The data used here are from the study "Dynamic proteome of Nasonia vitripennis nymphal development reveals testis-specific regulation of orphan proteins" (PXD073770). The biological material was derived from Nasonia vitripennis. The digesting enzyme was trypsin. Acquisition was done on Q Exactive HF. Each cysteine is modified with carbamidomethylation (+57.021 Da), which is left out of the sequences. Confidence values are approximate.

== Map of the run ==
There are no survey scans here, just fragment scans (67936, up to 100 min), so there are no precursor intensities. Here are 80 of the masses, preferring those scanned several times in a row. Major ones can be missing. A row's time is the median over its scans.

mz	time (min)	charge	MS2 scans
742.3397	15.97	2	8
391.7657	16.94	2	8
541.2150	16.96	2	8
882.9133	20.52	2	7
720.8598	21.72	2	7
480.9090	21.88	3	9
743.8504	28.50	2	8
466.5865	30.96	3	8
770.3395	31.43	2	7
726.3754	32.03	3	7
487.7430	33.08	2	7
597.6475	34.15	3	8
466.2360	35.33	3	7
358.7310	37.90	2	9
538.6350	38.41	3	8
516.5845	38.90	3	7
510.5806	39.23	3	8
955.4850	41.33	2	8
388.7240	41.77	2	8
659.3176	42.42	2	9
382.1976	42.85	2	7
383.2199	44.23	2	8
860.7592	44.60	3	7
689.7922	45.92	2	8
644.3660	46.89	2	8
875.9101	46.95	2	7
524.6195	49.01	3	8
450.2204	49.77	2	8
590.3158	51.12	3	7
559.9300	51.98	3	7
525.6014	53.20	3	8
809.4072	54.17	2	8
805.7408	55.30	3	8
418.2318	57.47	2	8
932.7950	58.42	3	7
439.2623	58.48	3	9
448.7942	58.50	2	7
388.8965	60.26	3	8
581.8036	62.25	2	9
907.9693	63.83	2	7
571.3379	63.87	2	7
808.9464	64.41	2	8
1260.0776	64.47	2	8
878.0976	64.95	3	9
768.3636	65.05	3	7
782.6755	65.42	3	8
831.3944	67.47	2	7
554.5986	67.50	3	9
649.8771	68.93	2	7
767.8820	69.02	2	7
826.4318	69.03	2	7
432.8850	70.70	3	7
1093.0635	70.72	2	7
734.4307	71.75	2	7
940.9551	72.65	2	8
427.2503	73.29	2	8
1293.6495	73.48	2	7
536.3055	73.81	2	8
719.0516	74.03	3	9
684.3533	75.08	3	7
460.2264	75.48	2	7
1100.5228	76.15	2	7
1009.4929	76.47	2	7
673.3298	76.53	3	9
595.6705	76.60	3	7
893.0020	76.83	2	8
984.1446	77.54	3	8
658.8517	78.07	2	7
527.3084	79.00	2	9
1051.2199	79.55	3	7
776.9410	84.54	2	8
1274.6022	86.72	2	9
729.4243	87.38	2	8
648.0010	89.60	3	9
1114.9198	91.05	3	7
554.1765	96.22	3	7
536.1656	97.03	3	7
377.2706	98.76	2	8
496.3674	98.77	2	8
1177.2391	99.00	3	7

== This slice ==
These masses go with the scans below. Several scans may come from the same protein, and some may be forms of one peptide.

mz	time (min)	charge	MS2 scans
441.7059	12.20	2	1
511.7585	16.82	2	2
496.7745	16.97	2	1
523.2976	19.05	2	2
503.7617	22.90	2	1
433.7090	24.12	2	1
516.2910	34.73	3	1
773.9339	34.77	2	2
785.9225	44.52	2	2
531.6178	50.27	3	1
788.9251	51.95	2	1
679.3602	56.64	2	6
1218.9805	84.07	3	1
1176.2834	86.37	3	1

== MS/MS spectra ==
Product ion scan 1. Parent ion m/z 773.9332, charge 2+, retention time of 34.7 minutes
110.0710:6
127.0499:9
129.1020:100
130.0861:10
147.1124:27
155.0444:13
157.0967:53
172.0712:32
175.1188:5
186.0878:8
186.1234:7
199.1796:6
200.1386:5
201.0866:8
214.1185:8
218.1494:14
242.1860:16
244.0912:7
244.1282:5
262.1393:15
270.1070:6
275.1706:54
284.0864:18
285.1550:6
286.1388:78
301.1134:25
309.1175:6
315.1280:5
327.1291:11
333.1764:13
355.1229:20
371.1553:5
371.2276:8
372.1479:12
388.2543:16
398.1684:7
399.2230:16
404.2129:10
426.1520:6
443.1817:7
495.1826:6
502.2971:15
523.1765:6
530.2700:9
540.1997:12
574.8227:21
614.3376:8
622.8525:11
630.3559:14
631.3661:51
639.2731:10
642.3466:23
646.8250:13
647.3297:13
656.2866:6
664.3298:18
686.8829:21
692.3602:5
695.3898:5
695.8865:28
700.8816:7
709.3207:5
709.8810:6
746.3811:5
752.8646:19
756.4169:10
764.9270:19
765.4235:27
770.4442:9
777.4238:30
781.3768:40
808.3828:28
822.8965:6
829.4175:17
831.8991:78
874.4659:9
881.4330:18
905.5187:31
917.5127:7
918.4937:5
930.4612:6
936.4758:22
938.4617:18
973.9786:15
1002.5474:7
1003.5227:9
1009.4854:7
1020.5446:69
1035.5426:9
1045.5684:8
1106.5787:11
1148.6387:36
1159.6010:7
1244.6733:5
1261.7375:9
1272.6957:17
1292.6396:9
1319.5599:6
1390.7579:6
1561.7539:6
Labelled peaks: 147.1124 -> y(1); 218.1494 -> y(2); 275.1706 -> y(3); 388.2543 -> y(4); 502.2971 -> y(5); 630.3559 -> y(6); 777.4238 -> y(7); 905.5187 -> y(8); 1020.5446 -> y(9); 1148.6387 -> y(10); 574.8227 -> y(10)++; 631.3661 -> y(11)++; 1390.7579 -> y(12); 695.8865 -> y(12)++; 157.0967 -> b(2); 286.1388 -> b(3); 399.2230 -> b(4); 642.3466 -> b(6); 770.4442 -> b(7); 917.5127 -> b(8); 1045.5684 -> b(9); 1159.6010 -> b(10); 1272.6957 -> b(11); 700.8816 -> b(13)++; 130.0861 -> y(1)-NH3; 200.1386 -> y(2)-H2O; 371.2276 -> y(4)-NH3; 1003.5227 -> y(9)-NH3; 622.8525 -> y(11)-NH3++; 686.8829 -> y(12)-H2O++; 692.3602 -> b(13)-NH3++; 129.1020 -> a(2); 764.9270 -> precursor-H2O++; 765.4235 -> precursor-NH3++; 242.1860 -> int(LK); 244.1282 -> int(KD); 285.1550 -> int(NIG)
Candidates, best first:
- GVELKDKFQNIGAK (confident)
Likely co-fragmented peptide: GNEAANVTGPDGEAVKGSPYAADK/3 at m/z 773.37, with 172.0712 -> b(2); 262.1393 -> y(2); 301.1134 -> b(3); 333.1764 -> y(3); 372.1479 -> b(4); 404.2129 -> y(4); 664.3298 -> y(6); 808.3828 -> y(8); 936.4758 -> y(9); 1035.5426 -> y(10); 1106.5787 -> y(11); 1292.6396 -> y(13); 1561.7539 -> y(16)

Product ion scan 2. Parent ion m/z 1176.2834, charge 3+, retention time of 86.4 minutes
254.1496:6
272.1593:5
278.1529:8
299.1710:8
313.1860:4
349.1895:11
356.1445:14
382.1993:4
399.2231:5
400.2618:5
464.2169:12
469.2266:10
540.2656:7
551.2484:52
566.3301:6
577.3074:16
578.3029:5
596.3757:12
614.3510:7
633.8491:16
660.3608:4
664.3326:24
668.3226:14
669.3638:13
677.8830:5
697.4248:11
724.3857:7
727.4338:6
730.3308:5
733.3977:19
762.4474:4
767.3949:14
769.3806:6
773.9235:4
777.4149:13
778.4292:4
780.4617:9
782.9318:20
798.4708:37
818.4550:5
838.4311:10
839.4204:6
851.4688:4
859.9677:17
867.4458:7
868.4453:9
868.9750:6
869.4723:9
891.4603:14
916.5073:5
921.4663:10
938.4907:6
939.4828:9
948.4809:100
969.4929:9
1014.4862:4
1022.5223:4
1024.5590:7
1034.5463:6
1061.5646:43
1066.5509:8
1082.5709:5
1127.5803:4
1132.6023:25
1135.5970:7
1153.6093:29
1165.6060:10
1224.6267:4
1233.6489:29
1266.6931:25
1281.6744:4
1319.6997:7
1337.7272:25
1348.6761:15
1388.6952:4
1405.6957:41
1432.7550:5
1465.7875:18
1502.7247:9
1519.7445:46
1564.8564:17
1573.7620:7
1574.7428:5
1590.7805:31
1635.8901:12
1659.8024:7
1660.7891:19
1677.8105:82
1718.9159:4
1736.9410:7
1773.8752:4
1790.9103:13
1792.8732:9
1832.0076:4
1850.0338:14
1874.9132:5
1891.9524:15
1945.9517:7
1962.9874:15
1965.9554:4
Labelled peaks: 278.1529 -> y(2); 349.1895 -> y(3); 464.2169 -> y(4); 551.2484 -> y(5); 664.3326 -> y(6); 777.4149 -> y(7); 891.4603 -> y(8); 948.4809 -> y(9); 1061.5646 -> y(10); 1132.6023 -> y(11); 1233.6489 -> y(12); 1348.6761 -> y(13); 1405.6957 -> y(14); 1519.7445 -> y(15); 1590.7805 -> y(16); 1677.8105 -> y(17); 1891.9524 -> y(19); 1962.9874 -> y(20); 272.1593 -> b(3); 596.3757 -> b(6); 697.4248 -> b(7); 798.4708 -> b(8); 1024.5590 -> b(10); 1153.6093 -> b(11); 577.3074 -> b(11)++; 1266.6931 -> b(12); 633.8491 -> b(12)++; 1337.7272 -> b(13); 669.3638 -> b(13)++; 1465.7875 -> b(14); 733.3977 -> b(14)++; 1564.8564 -> b(15); 782.9318 -> b(15)++; 1635.8901 -> b(16); 818.4550 -> b(16)++; 1736.9410 -> b(17); 868.9750 -> b(17)++; 1850.0338 -> b(18); 1502.7247 -> y(15)-NH3; 1573.7620 -> y(16)-NH3; 1659.8024 -> y(17)-H2O; 1660.7891 -> y(17)-NH3; 1773.8752 -> y(18)-NH3; 1874.9132 -> y(19)-NH3; 1945.9517 -> y(20)-NH3; 1022.5223 -> y(21)-H2O++; 254.1496 -> b(3)-H2O; 780.4617 -> b(8)-H2O; 1135.5970 -> b(11)-H2O; 660.3608 -> b(13)-H2O++; 724.3857 -> b(14)-H2O++; 773.9235 -> b(15)-H2O++; 1718.9159 -> b(17)-H2O; 859.9677 -> b(17)-H2O++; 1832.0076 -> b(18)-H2O; 916.5073 -> b(18)-H2O++; 1224.6267 -> b(25)-H2O++; 1281.6744 -> b(26)-NH3++; 299.1710 -> int(AQV); 313.1860 -> int(SKP); 356.1445 -> int(PEE); 399.2231 -> int(PVTT); 469.2266 -> int(PEEI); 540.2656 -> int(PEEIA); 668.3226 -> int(PEEIAQ); 869.4723 -> b(17)++ iso1
Candidates, best first:
- ALSKPVTTPEEIAQVATISANGDTAIGNLISDAMK (confident)

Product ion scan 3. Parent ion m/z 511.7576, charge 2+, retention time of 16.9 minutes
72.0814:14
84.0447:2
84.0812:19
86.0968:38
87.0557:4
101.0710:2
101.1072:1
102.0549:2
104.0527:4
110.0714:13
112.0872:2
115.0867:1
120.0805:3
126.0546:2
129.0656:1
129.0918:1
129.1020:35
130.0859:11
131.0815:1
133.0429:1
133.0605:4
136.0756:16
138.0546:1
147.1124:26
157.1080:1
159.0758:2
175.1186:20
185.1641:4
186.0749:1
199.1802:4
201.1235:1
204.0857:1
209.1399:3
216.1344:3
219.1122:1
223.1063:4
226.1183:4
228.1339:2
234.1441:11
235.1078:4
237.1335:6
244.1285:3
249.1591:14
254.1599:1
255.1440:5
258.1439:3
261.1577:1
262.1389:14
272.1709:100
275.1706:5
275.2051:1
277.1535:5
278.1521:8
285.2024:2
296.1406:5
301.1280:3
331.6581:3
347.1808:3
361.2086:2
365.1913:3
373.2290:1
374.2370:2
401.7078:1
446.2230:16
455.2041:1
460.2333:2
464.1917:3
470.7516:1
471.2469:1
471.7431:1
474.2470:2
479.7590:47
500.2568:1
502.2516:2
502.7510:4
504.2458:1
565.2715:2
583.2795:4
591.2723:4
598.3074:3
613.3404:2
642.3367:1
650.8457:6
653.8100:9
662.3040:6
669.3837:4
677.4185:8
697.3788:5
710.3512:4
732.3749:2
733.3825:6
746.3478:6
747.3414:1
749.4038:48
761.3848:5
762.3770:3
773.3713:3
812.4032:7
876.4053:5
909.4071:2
Labelled peaks: 147.1124 -> y(1); 262.1389 -> y(2); 361.2086 -> y(3); 460.2333 -> b(4); 591.2723 -> b(5); 296.1406 -> b(5)++; 662.3040 -> b(6); 331.6581 -> b(6)++; 761.3848 -> b(7); 876.4053 -> b(8); 129.1020 -> y(1)-H2O; 130.0859 -> y(1)-NH3; 244.1285 -> y(2)-H2O; 598.3074 -> b(6)-CH4SO; 697.3788 -> b(7)-CH4SO; 812.4032 -> b(8)-CH4SO; 285.2024 -> a(3); 733.3825 -> a(7); 479.7590 -> precursor-CH4SO++; 502.7510 -> precursor-H2O++; 72.0814 -> imm V; 84.0812 -> imm K-NH3; 101.1072 -> imm K; 104.0527 -> imm M; 112.0872 -> imm R-NH3
Candidates, best first:
- RGVM[Oxidation]MAVDK (fairly confident)
- RGVMM[Oxidation]AVDK (doubtful)
Same sequence; the site is what is uncertain.

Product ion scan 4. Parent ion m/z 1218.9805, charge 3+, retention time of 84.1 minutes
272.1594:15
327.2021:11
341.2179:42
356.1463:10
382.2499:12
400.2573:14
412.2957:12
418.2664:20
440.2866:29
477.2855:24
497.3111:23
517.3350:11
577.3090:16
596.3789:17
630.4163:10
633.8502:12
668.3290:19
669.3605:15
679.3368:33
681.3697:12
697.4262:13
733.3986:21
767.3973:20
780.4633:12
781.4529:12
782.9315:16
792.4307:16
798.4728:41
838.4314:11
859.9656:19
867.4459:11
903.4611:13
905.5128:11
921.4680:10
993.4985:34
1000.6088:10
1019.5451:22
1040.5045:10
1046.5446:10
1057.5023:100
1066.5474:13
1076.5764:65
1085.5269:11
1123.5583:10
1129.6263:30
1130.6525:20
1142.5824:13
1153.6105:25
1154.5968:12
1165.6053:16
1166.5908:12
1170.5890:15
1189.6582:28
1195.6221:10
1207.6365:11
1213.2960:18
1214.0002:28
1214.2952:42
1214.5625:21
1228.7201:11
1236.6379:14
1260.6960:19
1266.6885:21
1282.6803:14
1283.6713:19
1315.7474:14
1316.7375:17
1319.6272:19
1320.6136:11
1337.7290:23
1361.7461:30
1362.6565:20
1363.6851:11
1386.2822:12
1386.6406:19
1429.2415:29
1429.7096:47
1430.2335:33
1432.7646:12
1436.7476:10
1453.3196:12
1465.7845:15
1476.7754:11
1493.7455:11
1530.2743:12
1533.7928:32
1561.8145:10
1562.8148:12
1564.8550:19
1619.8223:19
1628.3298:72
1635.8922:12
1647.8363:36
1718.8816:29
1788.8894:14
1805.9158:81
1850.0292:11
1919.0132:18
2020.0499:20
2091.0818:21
Against scan 2, the neutral mass is about 128.09 Da heavier. Recurring here: that scan's b(13), b(13)++, b(14), b(14)++, b(15), b(15)++, b(16) and b(18). Moved by the same mass: that scan's y(3) to 477.2855 (y(4) here), y(5) to 679.3368 (y(6) here), y(6) to 792.4307 (y(7) here), y(7) to 905.5128 (y(8) here), y(8) to 1019.5451 (y(9) here).
Labelled peaks: 477.2855 -> y(4); 679.3368 -> y(6); 792.4307 -> y(7); 905.5128 -> y(8); 1019.5451 -> y(9); 1076.5764 -> y(10); 1189.6582 -> y(11); 1260.6960 -> y(12); 1361.7461 -> y(13); 681.3697 -> y(13)++; 1476.7754 -> y(14); 1533.7928 -> y(15); 767.3973 -> y(15)++; 1647.8363 -> y(16); 1718.8816 -> y(17); 1805.9158 -> y(18); 903.4611 -> y(18)++; 1919.0132 -> y(19); 2020.0499 -> y(20); 2091.0818 -> y(21); 1429.2415 -> y(28)++; 1530.2743 -> y(30)++; 1628.3298 -> y(32)++; 272.1594 -> b(3); 400.2573 -> b(4); 497.3111 -> b(5); 596.3789 -> b(6); 697.4262 -> b(7); 798.4728 -> b(8); 1153.6105 -> b(11); 577.3090 -> b(11)++; 1266.6885 -> b(12); 633.8502 -> b(12)++; 1337.7290 -> b(13); 669.3605 -> b(13)++; 1465.7845 -> b(14); 733.3986 -> b(14)++; 1564.8550 -> b(15); 782.9315 -> b(15)++; 1635.8922 -> b(16); 1850.0292 -> b(18); 1788.8894 -> y(18)-NH3; 1619.8223 -> y(32)-NH3++; 382.2499 -> b(4)-H2O; 780.4633 -> b(8)-H2O; 781.4529 -> b(8)-NH3; 859.9656 -> b(17)-H2O++; 1213.2960 -> precursor-NH3+++; 341.2179 -> int(NLI); 356.1463 -> int(PEE); 668.3290 -> int(PEEIAQ)
Candidates, best first:
- ALSKPVTTPEEIAQVATISANGDTAIGNLISDAMKK (confident)

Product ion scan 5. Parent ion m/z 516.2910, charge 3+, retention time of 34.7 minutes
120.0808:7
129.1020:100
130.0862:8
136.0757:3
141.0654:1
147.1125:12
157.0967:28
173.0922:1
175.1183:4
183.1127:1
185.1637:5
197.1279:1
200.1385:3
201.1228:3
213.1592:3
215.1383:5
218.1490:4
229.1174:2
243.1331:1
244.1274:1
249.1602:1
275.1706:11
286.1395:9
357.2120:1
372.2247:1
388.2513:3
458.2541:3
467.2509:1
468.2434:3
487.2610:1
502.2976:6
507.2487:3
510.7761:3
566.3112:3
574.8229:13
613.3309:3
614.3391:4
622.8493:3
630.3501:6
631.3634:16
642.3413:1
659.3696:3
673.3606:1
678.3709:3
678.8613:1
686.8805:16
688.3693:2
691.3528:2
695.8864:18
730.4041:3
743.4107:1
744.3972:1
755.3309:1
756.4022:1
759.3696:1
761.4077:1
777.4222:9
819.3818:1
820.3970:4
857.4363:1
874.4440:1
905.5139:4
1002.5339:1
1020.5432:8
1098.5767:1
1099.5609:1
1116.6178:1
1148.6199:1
The same neutral mass as scan 1, at another charge and at about the same time. Recurring here: scan 1's y(5), y(6), y(7), y(8), y(9), y(10)++, y(11)++ and y(12)++.
Labelled peaks: 147.1125 -> y(1); 218.1490 -> y(2); 275.1706 -> y(3); 388.2513 -> y(4); 502.2976 -> y(5); 630.3501 -> y(6); 777.4222 -> y(7); 905.5139 -> y(8); 1020.5432 -> y(9); 510.7761 -> y(9)++; 574.8229 -> y(10)++; 631.3634 -> y(11)++; 695.8864 -> y(12)++; 157.0967 -> b(2); 286.1395 -> b(3); 642.3413 -> b(6); 130.0862 -> y(1)-NH3; 200.1385 -> y(2)-H2O; 201.1228 -> y(2)-NH3; 613.3309 -> y(6)-NH3; 1002.5339 -> y(9)-H2O; 566.3112 -> y(10)-NH3++; 622.8493 -> y(11)-NH3++; 686.8805 -> y(12)-H2O++; 129.1020 -> a(2); 215.1383 -> int(EL-CO); 229.1174 -> int(VE); 243.1331 -> int(EL); 244.1274 -> int(KD); 357.2120 -> int(LKD); 372.2247 -> int(KDK); 120.0808 -> imm F
Candidates, best first:
- GVELKDKFQNIGAK (confident)

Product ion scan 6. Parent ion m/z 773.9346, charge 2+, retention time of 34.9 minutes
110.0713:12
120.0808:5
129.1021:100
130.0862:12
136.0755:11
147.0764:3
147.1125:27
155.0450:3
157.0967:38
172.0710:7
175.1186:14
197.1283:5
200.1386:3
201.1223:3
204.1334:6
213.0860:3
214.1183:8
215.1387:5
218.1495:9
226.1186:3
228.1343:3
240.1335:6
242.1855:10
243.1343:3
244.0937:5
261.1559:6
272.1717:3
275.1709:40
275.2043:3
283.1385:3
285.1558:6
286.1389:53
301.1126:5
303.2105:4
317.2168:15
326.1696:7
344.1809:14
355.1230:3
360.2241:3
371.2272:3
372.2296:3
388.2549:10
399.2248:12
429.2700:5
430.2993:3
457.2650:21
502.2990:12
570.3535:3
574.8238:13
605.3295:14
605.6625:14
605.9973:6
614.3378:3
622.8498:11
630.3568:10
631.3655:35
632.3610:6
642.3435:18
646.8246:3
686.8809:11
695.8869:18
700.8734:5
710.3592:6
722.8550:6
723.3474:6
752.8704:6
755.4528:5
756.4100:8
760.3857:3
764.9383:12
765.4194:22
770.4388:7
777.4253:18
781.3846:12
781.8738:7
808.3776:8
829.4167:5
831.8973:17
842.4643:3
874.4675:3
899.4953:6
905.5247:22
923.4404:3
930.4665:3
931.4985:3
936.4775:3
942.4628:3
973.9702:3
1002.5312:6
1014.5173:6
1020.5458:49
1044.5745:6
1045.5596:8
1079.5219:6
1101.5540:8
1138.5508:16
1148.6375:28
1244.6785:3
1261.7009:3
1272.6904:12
The same precursor as scan 1 and at about the same time. Recurring here: that scan's y(6), y(7), y(8), y(9), y(10), y(10)++, y(11)++ and y(12)++.
Labelled peaks: 147.1125 -> y(1); 218.1495 -> y(2); 275.1709 -> y(3); 388.2549 -> y(4); 502.2990 -> y(5); 630.3568 -> y(6); 777.4253 -> y(7); 905.5247 -> y(8); 1020.5458 -> y(9); 1148.6375 -> y(10); 574.8238 -> y(10)++; 631.3655 -> y(11)++; 695.8869 -> y(12)++; 157.0967 -> b(2); 286.1389 -> b(3); 399.2248 -> b(4); 642.3435 -> b(6); 770.4388 -> b(7); 1045.5596 -> b(9); 1272.6904 -> b(11); 700.8734 -> b(13)++; 130.0862 -> y(1)-NH3; 200.1386 -> y(2)-H2O; 201.1223 -> y(2)-NH3; 371.2272 -> y(4)-NH3; 1002.5312 -> y(9)-H2O; 622.8498 -> y(11)-NH3++; 686.8809 -> y(12)-H2O++; 899.4953 -> b(8)-H2O; 129.1021 -> a(2); 765.4194 -> precursor-NH3++; 215.1387 -> int(EL-CO); 228.1343 -> int(NI); 242.1855 -> int(LK); 243.1343 -> int(EL); 285.1558 -> int(NIG); 120.0808 -> imm F
Candidates, best first:
- GVELKDKFQNIGAK (confident)

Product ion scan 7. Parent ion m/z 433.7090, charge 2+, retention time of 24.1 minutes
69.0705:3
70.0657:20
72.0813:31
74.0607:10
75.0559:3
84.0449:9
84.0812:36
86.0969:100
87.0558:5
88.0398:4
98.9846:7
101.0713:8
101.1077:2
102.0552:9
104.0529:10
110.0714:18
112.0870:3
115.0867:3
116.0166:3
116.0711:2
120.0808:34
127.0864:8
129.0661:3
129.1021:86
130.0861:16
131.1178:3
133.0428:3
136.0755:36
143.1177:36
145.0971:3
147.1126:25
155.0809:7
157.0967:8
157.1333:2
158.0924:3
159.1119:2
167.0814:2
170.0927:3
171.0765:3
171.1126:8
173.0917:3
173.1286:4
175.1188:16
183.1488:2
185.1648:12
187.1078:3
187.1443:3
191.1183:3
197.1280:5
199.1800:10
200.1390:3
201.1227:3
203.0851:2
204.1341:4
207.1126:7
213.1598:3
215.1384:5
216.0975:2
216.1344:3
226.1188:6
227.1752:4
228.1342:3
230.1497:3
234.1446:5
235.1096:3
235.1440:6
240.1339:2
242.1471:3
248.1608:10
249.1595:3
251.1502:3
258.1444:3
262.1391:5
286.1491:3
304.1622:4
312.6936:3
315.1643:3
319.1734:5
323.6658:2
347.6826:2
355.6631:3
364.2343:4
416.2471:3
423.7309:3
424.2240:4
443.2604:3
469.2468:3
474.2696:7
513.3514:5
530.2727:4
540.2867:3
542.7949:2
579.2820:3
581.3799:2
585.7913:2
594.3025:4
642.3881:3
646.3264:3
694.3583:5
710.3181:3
Labelled peaks: 147.1126 -> y(1); 262.1391 -> y(2); 579.2820 -> y(5); 710.3181 -> y(6); 355.6631 -> y(6)++; 157.0967 -> b(2); 130.0861 -> y(1)-NH3; 323.6658 -> y(6)-CH4SO++; 129.1021 -> a(2); 72.0813 -> imm V; 84.0812 -> imm K-NH3; 88.0398 -> imm D; 101.1077 -> imm K; 104.0529 -> imm M
Candidates, best first:
- GVMM[Oxidation]AVDK (fairly confident)

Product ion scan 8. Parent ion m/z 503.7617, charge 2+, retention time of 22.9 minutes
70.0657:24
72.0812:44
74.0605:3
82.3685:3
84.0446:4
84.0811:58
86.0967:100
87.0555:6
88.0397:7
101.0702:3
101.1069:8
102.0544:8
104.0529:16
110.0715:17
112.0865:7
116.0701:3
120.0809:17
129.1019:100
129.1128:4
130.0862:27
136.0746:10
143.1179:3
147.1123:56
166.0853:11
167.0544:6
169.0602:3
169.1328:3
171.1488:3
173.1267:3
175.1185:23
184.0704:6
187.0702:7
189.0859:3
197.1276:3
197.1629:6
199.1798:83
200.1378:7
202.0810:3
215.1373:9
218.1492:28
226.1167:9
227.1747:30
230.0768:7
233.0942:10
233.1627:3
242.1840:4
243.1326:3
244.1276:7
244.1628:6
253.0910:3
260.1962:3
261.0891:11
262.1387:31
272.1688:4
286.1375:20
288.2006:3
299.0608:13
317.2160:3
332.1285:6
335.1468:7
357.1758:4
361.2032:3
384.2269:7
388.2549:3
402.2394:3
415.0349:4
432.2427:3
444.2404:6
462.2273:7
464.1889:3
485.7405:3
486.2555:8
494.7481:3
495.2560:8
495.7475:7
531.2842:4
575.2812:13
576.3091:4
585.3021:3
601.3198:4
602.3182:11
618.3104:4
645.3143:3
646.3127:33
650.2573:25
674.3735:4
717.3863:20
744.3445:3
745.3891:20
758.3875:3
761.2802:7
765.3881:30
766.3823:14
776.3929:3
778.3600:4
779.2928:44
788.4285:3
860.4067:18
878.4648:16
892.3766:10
Against scan 3, the neutral mass is about 15.99 Da lighter. Recurring here: scan 3's y(1), y(2) and y(3). Shifted by that mass: that scan's b(4) to 444.2404, b(5) to 575.2812, b(6) to 646.3127, b(7) to 745.3891, b(8) to 860.4067.
Labelled peaks: 147.1123 -> y(1); 262.1387 -> y(2); 361.2032 -> y(3); 432.2427 -> y(4); 444.2404 -> b(4); 575.2812 -> b(5); 646.3127 -> b(6); 745.3891 -> b(7); 860.4067 -> b(8); 129.1019 -> y(1)-H2O; 130.0862 -> y(1)-NH3; 244.1276 -> y(2)-H2O; 129.1128 -> a(1); 717.3863 -> a(7); 494.7481 -> precursor-H2O++; 286.1375 -> int(AVD); 72.0812 -> imm V; 84.0811 -> imm K-NH3; 88.0397 -> imm D; 101.1069 -> imm K; 104.0529 -> imm M; 112.0865 -> imm R-NH3
Candidates, best first:
- RGVMMAVDK (confident)
Likely co-fragmented peptide: LLEGEECR/2 at m/z 503.24, with 175.1185 -> y(1); 227.1747 -> b(2); 335.1468 -> y(2); 464.1889 -> y(3); 650.2573 -> y(5); 779.2928 -> y(6); 892.3766 -> y(7)

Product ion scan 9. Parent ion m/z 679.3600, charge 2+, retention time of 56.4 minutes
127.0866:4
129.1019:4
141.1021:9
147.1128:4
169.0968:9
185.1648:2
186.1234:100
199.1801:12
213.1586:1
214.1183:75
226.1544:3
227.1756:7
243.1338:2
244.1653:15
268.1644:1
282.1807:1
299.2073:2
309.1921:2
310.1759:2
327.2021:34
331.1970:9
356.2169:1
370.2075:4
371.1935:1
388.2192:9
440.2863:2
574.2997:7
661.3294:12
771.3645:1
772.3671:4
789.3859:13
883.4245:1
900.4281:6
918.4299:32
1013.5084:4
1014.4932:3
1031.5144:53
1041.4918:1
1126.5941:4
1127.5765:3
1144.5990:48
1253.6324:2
Labelled peaks: 147.1128 -> y(1); 244.1653 -> y(2); 331.1970 -> y(3); 388.2192 -> y(4); 574.2997 -> y(5); 661.3294 -> y(6); 789.3859 -> y(7); 918.4299 -> y(8); 1031.5144 -> y(9); 1144.5990 -> y(10); 214.1183 -> b(2); 327.2021 -> b(3); 440.2863 -> b(4); 129.1019 -> y(1)-H2O; 226.1544 -> y(2)-H2O; 370.2075 -> y(4)-H2O; 371.1935 -> y(4)-NH3; 772.3671 -> y(7)-NH3; 900.4281 -> y(8)-H2O; 1013.5084 -> y(9)-H2O; 1014.4932 -> y(9)-NH3; 1126.5941 -> y(10)-H2O; 1127.5765 -> y(10)-NH3; 309.1921 -> b(3)-H2O; 310.1759 -> b(3)-NH3; 186.1234 -> a(2); 299.2073 -> a(3); 185.1648 -> int(VI-CO); 199.1801 -> int(IL-CO); 213.1586 -> int(VI); 227.1756 -> int(IL); 243.1338 -> int(LE); 356.2169 -> int(ILE)
Candidates, best first:
- NVILEQSWGSPK (confident)

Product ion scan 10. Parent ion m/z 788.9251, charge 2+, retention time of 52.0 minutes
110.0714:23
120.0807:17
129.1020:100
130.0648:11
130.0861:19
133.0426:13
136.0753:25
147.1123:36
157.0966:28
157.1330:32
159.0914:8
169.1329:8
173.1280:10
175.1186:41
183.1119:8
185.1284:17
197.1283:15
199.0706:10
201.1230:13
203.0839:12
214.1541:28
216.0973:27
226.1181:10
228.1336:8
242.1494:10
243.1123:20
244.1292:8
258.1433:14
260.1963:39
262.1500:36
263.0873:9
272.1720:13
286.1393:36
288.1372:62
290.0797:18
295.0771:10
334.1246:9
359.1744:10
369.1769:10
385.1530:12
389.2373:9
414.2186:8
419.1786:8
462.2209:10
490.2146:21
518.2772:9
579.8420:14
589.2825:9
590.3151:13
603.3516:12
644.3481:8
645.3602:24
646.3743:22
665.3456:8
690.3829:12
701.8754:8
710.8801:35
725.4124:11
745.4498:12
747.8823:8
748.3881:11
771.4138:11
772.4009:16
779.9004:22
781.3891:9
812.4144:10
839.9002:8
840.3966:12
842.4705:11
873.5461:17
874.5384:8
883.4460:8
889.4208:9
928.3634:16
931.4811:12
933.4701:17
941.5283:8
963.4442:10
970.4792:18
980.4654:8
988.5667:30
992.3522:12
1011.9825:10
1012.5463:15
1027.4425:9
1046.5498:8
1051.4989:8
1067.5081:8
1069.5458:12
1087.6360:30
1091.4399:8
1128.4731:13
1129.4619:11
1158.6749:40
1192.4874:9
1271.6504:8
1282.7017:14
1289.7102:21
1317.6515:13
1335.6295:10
Compared with scan 7, the neutral mass is about 710.43 Da heavier. Recurring here: that scan's b(2) and y(1). Moved by the same mass, divided by the ion's charge: scan 7's y(5) to 1289.7102 (y(11) here), y(6)++ to 710.8801 (y(12)++ here).
Labelled peaks: 147.1123 -> y(1); 260.1963 -> y(2); 389.2373 -> y(3); 518.2772 -> y(4); 646.3743 -> y(5); 745.4498 -> y(6); 873.5461 -> y(7); 988.5667 -> y(8); 1087.6360 -> y(9); 1158.6749 -> y(10); 579.8420 -> y(10)++; 1289.7102 -> y(11); 645.3602 -> y(11)++; 710.8801 -> y(12)++; 157.0966 -> b(2); 288.1372 -> b(3); 419.1786 -> b(4); 490.2146 -> b(5); 589.2825 -> b(6); 931.4811 -> b(9); 1317.6515 -> b(12); 130.0861 -> y(1)-NH3; 701.8754 -> y(12)-H2O++; 129.1020 -> a(2); 462.2209 -> a(5); 286.1393 -> int(AVD); 334.1246 -> int(MMA)
Candidates, best first:
- GVMMAVDKVKEELK (confident)

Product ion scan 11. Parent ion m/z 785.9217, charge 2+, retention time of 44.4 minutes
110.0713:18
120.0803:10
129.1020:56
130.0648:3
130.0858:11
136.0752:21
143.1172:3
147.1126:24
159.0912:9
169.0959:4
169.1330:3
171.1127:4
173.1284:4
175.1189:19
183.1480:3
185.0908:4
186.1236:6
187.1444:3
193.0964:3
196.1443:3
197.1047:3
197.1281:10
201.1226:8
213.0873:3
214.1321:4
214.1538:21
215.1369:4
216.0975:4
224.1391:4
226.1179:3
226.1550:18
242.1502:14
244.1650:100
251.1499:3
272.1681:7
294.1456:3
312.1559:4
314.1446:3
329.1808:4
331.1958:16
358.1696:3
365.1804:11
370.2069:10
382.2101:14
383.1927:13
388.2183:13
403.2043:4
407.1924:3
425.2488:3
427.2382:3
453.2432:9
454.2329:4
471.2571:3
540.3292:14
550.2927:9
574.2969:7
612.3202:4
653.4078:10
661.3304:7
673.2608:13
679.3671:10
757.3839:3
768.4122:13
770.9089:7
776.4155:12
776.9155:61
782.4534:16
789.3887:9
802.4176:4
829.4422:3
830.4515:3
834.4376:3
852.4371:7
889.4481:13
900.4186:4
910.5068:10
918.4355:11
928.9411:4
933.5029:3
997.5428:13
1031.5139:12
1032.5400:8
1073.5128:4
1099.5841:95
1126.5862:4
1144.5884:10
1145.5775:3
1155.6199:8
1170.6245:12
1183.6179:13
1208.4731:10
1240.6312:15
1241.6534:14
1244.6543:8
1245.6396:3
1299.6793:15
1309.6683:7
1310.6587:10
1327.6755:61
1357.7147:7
Compared with scan 9, this peptide measures about 213.12 Da heavier. Recurring here: scan 9's y(3), y(4), y(5), y(6), y(7), y(8), y(9) and y(10). Moved by the same mass: scan 9's b(2) to 427.2382 (b(4) here), b(3) to 540.3292 (b(5) here), b(4) to 653.4078 (b(6) here).
Labelled peaks: 147.1126 -> y(1); 244.1650 -> y(2); 331.1958 -> y(3); 388.2183 -> y(4); 574.2969 -> y(5); 661.3304 -> y(6); 789.3887 -> y(7); 918.4355 -> y(8); 1031.5139 -> y(9); 1144.5884 -> y(10); 1357.7147 -> y(12); 679.3671 -> y(12)++; 214.1321 -> b(2); 427.2382 -> b(4); 540.3292 -> b(5); 653.4078 -> b(6); 782.4534 -> b(7); 910.5068 -> b(8); 997.5428 -> b(9); 1183.6179 -> b(10); 1240.6312 -> b(11); 1327.6755 -> b(12); 129.1020 -> y(1)-H2O; 130.0858 -> y(1)-NH3; 226.1550 -> y(2)-H2O; 370.2069 -> y(4)-H2O; 900.4186 -> y(8)-H2O; 1126.5862 -> y(10)-H2O; 197.1047 -> b(2)-NH3; 612.3202 -> b(11)-NH3++; 1309.6683 -> b(12)-H2O; 1310.6587 -> b(12)-NH3; 1155.6199 -> a(10); 1299.6793 -> a(12); 776.9155 -> precursor-H2O++; 185.0908 -> int(SP); 216.0975 -> int(QS); 159.0912 -> imm W
Candidates, best first:
- GRNVILEQSWGSPK (confident)

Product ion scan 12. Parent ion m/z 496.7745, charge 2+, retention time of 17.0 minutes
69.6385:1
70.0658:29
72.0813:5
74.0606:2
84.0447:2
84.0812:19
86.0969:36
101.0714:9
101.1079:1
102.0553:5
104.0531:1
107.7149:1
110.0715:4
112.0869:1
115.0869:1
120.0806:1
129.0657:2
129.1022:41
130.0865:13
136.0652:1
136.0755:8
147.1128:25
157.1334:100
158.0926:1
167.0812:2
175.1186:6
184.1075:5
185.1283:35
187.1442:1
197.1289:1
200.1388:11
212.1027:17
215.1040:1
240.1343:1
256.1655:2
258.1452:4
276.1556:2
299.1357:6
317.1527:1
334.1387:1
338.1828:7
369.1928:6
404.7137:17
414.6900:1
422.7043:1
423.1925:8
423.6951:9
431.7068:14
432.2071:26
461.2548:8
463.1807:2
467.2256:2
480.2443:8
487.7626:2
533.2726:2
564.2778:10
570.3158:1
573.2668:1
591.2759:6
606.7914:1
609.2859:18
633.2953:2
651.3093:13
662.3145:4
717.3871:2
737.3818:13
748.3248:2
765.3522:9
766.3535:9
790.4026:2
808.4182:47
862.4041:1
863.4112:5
Labelled peaks: 147.1128 -> y(1); 276.1556 -> y(2); 480.2443 -> y(4); 609.2859 -> y(5); 737.3818 -> y(6); 369.1928 -> y(6)++; 808.4182 -> y(7); 404.7137 -> y(7)++; 461.2548 -> y(8)++; 185.1283 -> b(2); 256.1655 -> b(3); 717.3871 -> b(7); 129.1022 -> y(1)-H2O; 130.0865 -> y(1)-NH3; 258.1452 -> y(2)-H2O; 591.2759 -> y(5)-H2O; 790.4026 -> y(7)-H2O; 157.1334 -> a(2); 487.7626 -> precursor-H2O++; 200.1388 -> int(AK); 334.1387 -> int(EGF); 463.1807 -> int(EGFE); 84.0447 -> imm E-H2O; 84.0812 -> imm K-NH3; 86.0969 -> imm L/I; 101.1079 -> imm K; 102.0553 -> imm E; 120.0806 -> imm F
Candidates, best first:
- AIAKEGFEK (confident)

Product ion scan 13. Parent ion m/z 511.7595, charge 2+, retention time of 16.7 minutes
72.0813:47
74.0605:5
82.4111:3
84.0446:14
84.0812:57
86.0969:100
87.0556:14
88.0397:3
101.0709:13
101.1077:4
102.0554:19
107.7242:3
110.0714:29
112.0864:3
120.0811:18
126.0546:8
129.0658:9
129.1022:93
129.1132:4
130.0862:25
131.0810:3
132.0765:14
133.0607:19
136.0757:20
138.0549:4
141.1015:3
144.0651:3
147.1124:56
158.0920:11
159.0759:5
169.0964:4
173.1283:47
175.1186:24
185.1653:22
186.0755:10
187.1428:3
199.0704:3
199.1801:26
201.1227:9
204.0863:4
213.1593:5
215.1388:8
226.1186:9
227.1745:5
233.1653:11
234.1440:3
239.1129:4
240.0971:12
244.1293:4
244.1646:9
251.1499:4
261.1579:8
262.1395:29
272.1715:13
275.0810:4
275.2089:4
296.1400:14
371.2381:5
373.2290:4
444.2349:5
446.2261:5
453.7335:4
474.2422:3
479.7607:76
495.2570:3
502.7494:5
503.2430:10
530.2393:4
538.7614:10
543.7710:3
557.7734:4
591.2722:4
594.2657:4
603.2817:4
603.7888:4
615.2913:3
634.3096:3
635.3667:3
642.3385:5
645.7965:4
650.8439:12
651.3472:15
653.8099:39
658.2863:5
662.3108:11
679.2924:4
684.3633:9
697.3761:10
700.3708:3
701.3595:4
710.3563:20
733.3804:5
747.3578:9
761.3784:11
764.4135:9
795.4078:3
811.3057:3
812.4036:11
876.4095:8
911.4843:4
Same precursor as scan 3 and at about the same time. A modification may sit on another residue here, which would move the fragments between the two sites. The peaks in common include scan 3's b(5), b(5)++, b(6), b(7), b(8), y(1) and y(2).
Labelled peaks: 147.1124 -> y(1); 262.1395 -> y(2); 444.2349 -> b(4); 591.2722 -> b(5); 296.1400 -> b(5)++; 662.3108 -> b(6); 761.3784 -> b(7); 876.4095 -> b(8); 129.1022 -> y(1)-H2O; 130.0862 -> y(1)-NH3; 244.1293 -> y(2)-H2O; 697.3761 -> b(7)-CH4SO; 812.4036 -> b(8)-CH4SO; 129.1132 -> a(1); 733.3804 -> a(7); 479.7607 -> precursor-CH4SO++; 502.7494 -> precursor-H2O++; 503.2430 -> precursor-NH3++; 72.0813 -> imm V; 84.0812 -> imm K-NH3; 88.0397 -> imm D; 101.1077 -> imm K; 112.0864 -> imm R-NH3
Candidates, best first:
- RGVMM[Oxidation]AVDK (fairly confident)
- RGVM[Oxidation]MAVDK (doubtful)
Same sequence; the site is what is uncertain.

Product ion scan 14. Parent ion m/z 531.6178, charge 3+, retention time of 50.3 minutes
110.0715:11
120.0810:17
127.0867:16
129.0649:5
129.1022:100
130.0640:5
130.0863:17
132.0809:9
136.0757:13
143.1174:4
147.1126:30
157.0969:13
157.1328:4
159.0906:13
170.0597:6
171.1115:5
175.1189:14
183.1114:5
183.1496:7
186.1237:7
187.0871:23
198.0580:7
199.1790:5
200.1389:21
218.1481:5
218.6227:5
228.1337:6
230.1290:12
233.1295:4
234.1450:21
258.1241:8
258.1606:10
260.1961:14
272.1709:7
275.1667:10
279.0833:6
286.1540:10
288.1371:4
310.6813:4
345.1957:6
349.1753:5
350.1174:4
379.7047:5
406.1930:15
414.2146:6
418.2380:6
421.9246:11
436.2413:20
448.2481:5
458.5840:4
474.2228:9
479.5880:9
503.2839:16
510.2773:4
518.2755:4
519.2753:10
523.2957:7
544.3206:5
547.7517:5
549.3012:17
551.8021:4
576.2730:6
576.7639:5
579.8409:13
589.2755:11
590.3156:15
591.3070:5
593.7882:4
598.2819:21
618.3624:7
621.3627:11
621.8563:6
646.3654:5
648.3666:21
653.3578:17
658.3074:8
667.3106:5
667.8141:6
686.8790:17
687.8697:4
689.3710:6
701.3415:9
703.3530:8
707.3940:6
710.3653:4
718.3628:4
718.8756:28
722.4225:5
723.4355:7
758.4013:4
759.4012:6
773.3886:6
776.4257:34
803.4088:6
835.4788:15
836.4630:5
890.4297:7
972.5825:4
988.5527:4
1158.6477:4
Against scan 10, the neutral mass is about 16.00 Da heavier. The peaks in common include scan 10's b(2), b(3), y(1), y(2), y(4) and y(10)++. Moved by the same mass, divided by the ion's charge: that scan's y(11)++ to 653.3578, y(12)++ to 718.8756.
Labelled peaks: 147.1126 -> y(1); 260.1961 -> y(2); 518.2755 -> y(4); 544.3206 -> y(9)++; 579.8409 -> y(10)++; 653.3578 -> y(11)++; 718.8756 -> y(12)++; 479.5880 -> y(12)+++; 157.0969 -> b(2); 288.1371 -> b(3); 130.0863 -> y(1)-NH3; 686.8790 -> y(12)-CH4SO++; 710.3653 -> y(12)-NH3++; 759.4012 -> y(13)-H2O++; 129.1022 -> a(2); 350.1174 -> int(MM[Oxidation]A)
Candidates, best first:
- GVMM[Oxidation]AVDKVKEELK (confident)
Likely co-fragmented peptide: VWQVSISSR/2 at m/z 531.29, with 175.1189 -> y(1); 286.1540 -> b(2); 414.2146 -> b(3); 549.3012 -> y(5); 648.3666 -> y(6); 776.4257 -> y(7)

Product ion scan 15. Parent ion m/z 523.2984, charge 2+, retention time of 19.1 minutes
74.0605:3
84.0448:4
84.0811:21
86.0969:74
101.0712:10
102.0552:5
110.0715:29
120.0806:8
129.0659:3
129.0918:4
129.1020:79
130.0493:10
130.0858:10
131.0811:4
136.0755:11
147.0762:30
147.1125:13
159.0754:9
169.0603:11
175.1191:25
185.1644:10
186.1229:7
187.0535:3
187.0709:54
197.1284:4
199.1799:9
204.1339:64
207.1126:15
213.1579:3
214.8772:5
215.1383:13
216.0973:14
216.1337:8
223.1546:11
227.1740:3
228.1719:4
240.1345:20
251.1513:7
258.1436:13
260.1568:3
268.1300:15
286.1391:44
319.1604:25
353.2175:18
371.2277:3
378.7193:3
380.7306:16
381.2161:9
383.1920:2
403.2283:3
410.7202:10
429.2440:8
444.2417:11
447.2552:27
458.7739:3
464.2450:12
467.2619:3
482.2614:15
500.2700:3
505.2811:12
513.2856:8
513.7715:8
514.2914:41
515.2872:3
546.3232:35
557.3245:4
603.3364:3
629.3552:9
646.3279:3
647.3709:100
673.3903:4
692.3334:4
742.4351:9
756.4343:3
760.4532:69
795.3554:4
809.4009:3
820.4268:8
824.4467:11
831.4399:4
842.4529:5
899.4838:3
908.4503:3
Labelled peaks: 147.1125 -> y(1); 204.1339 -> y(2); 319.1604 -> y(3); 447.2552 -> y(4); 546.3232 -> y(5); 647.3709 -> y(6); 760.4532 -> y(7); 380.7306 -> y(7)++; 458.7739 -> y(9)++; 187.0709 -> b(2); 286.1391 -> b(3); 500.2700 -> b(5); 842.4529 -> b(8); 899.4838 -> b(9); 129.1020 -> y(1)-H2O; 130.0858 -> y(1)-NH3; 186.1229 -> y(2)-H2O; 429.2440 -> y(4)-H2O; 629.3552 -> y(6)-H2O; 169.0603 -> b(2)-H2O; 268.1300 -> b(3)-H2O; 381.2161 -> b(4)-H2O; 482.2614 -> b(5)-H2O; 824.4467 -> b(8)-H2O; 102.0552 -> a(1); 159.0754 -> a(2); 258.1436 -> a(3); 514.2914 -> precursor-H2O++; 185.1644 -> int(VI-CO); 197.1284 -> int(IT-H2O); 213.1579 -> int(VI); 215.1383 -> int(IT); 228.1719 -> int(VK); 371.2277 -> int(GVIT); 444.2417 -> int(TVKD); 74.0605 -> imm T; 84.0448 -> imm E-H2O; 84.0811 -> imm K-NH3; 86.0969 -> imm L/I
Candidates, best first:
- EGVITVKDGK (confident)

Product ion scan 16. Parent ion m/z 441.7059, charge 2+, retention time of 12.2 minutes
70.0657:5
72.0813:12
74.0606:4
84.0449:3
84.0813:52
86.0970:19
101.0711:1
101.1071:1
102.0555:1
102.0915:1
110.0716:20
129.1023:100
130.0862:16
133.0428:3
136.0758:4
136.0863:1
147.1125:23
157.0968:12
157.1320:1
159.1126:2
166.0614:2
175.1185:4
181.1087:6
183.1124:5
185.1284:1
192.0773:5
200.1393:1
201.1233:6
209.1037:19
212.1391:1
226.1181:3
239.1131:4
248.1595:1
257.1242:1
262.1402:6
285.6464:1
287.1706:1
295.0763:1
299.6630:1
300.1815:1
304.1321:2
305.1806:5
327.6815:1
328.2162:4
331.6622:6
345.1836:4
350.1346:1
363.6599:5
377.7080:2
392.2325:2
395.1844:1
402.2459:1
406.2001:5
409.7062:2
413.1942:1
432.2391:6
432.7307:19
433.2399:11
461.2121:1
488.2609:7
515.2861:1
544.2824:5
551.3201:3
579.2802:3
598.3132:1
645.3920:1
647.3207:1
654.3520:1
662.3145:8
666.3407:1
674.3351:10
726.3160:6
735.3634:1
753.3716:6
Relative to scan 7, the neutral mass is about 15.99 Da heavier. Recurring here: scan 7's b(2), y(1), y(2) and y(5). Moved by the same mass, divided by the ion's charge: scan 7's y(6) to 726.3160, y(6)++ to 363.6599.
Labelled peaks: 147.1125 -> y(1); 262.1402 -> y(2); 432.2391 -> y(4); 579.2802 -> y(5); 726.3160 -> y(6); 363.6599 -> y(6)++; 413.1942 -> y(7)++; 157.0968 -> b(2); 304.1321 -> b(3); 130.0862 -> y(1)-NH3; 662.3145 -> y(6)-CH4SO; 331.6622 -> y(6)-CH4SO++; 129.1023 -> a(2); 409.7062 -> precursor-CH4SO++; 72.0813 -> imm V; 84.0813 -> imm K-NH3; 101.1071 -> imm K
Candidates, best first:
- GVM[Oxidation]M[Oxidation]AVDK (confident)
Likely co-fragmented peptide: KSDFVGTK/2 at m/z 441.24, with 248.1595 -> y(2); 305.1806 -> y(3); 551.3201 -> y(5); 666.3407 -> y(6); 735.3634 -> b(7); 753.3716 -> y(7)

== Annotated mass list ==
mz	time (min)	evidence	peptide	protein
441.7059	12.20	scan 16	GVM[Oxidation]M[Oxidation]AVDK	Heat shock protein 60 (A0A7M7G1E7)
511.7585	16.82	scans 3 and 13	RGVMM[Oxidation]AVDK (site uncertain)	Heat shock protein 60 (A0A7M7G1E7)
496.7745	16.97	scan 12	AIAKEGFEK	Heat shock protein 60 (A0A7M7G1E7)
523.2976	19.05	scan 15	EGVITVKDGK	Heat shock protein 60 (A0A7M7G1E7)
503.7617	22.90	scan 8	RGVMMAVDK	Heat shock protein 60 (A0A7M7G1E7)
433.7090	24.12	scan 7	GVMM[Oxidation]AVDK	Heat shock protein 60 (A0A7M7G1E7)
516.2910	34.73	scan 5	GVELKDKFQNIGAK	Heat shock protein 60 (A0A7M7G1E7)
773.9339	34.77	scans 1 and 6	GVELKDKFQNIGAK	Heat shock protein 60 (A0A7M7G1E7)
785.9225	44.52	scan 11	GRNVILEQSWGSPK	Heat shock protein 60 (A0A7M7G1E7)
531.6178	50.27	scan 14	GVMM[Oxidation]AVDKVKEELK	Heat shock protein 60 (A0A7M7G1E7)
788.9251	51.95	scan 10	GVMMAVDKVKEELK	Heat shock protein 60 (A0A7M7G1E7)
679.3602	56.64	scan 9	NVILEQSWGSPK	Heat shock protein 60 (A0A7M7G1E7)
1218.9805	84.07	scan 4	ALSKPVTTPEEIAQVATISANGDTAIGNLISDAMKK	Heat shock protein 60 (A0A7M7G1E7)
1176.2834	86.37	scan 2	ALSKPVTTPEEIAQVATISANGDTAIGNLISDAMK	Heat shock protein 60 (A0A7M7G1E7)

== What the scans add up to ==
- Scans 1, 2, 3, 4, 5, 6, 7, 8, 9, 10, 11, 12, 13, 14, 15 and 16: 10 peptides of Heat shock protein 60 (100114031, A0A7M7G1E7). These scans cover residues 56-69, 80-93, 119-127, 139-189 and 193-202 of its 572 residues.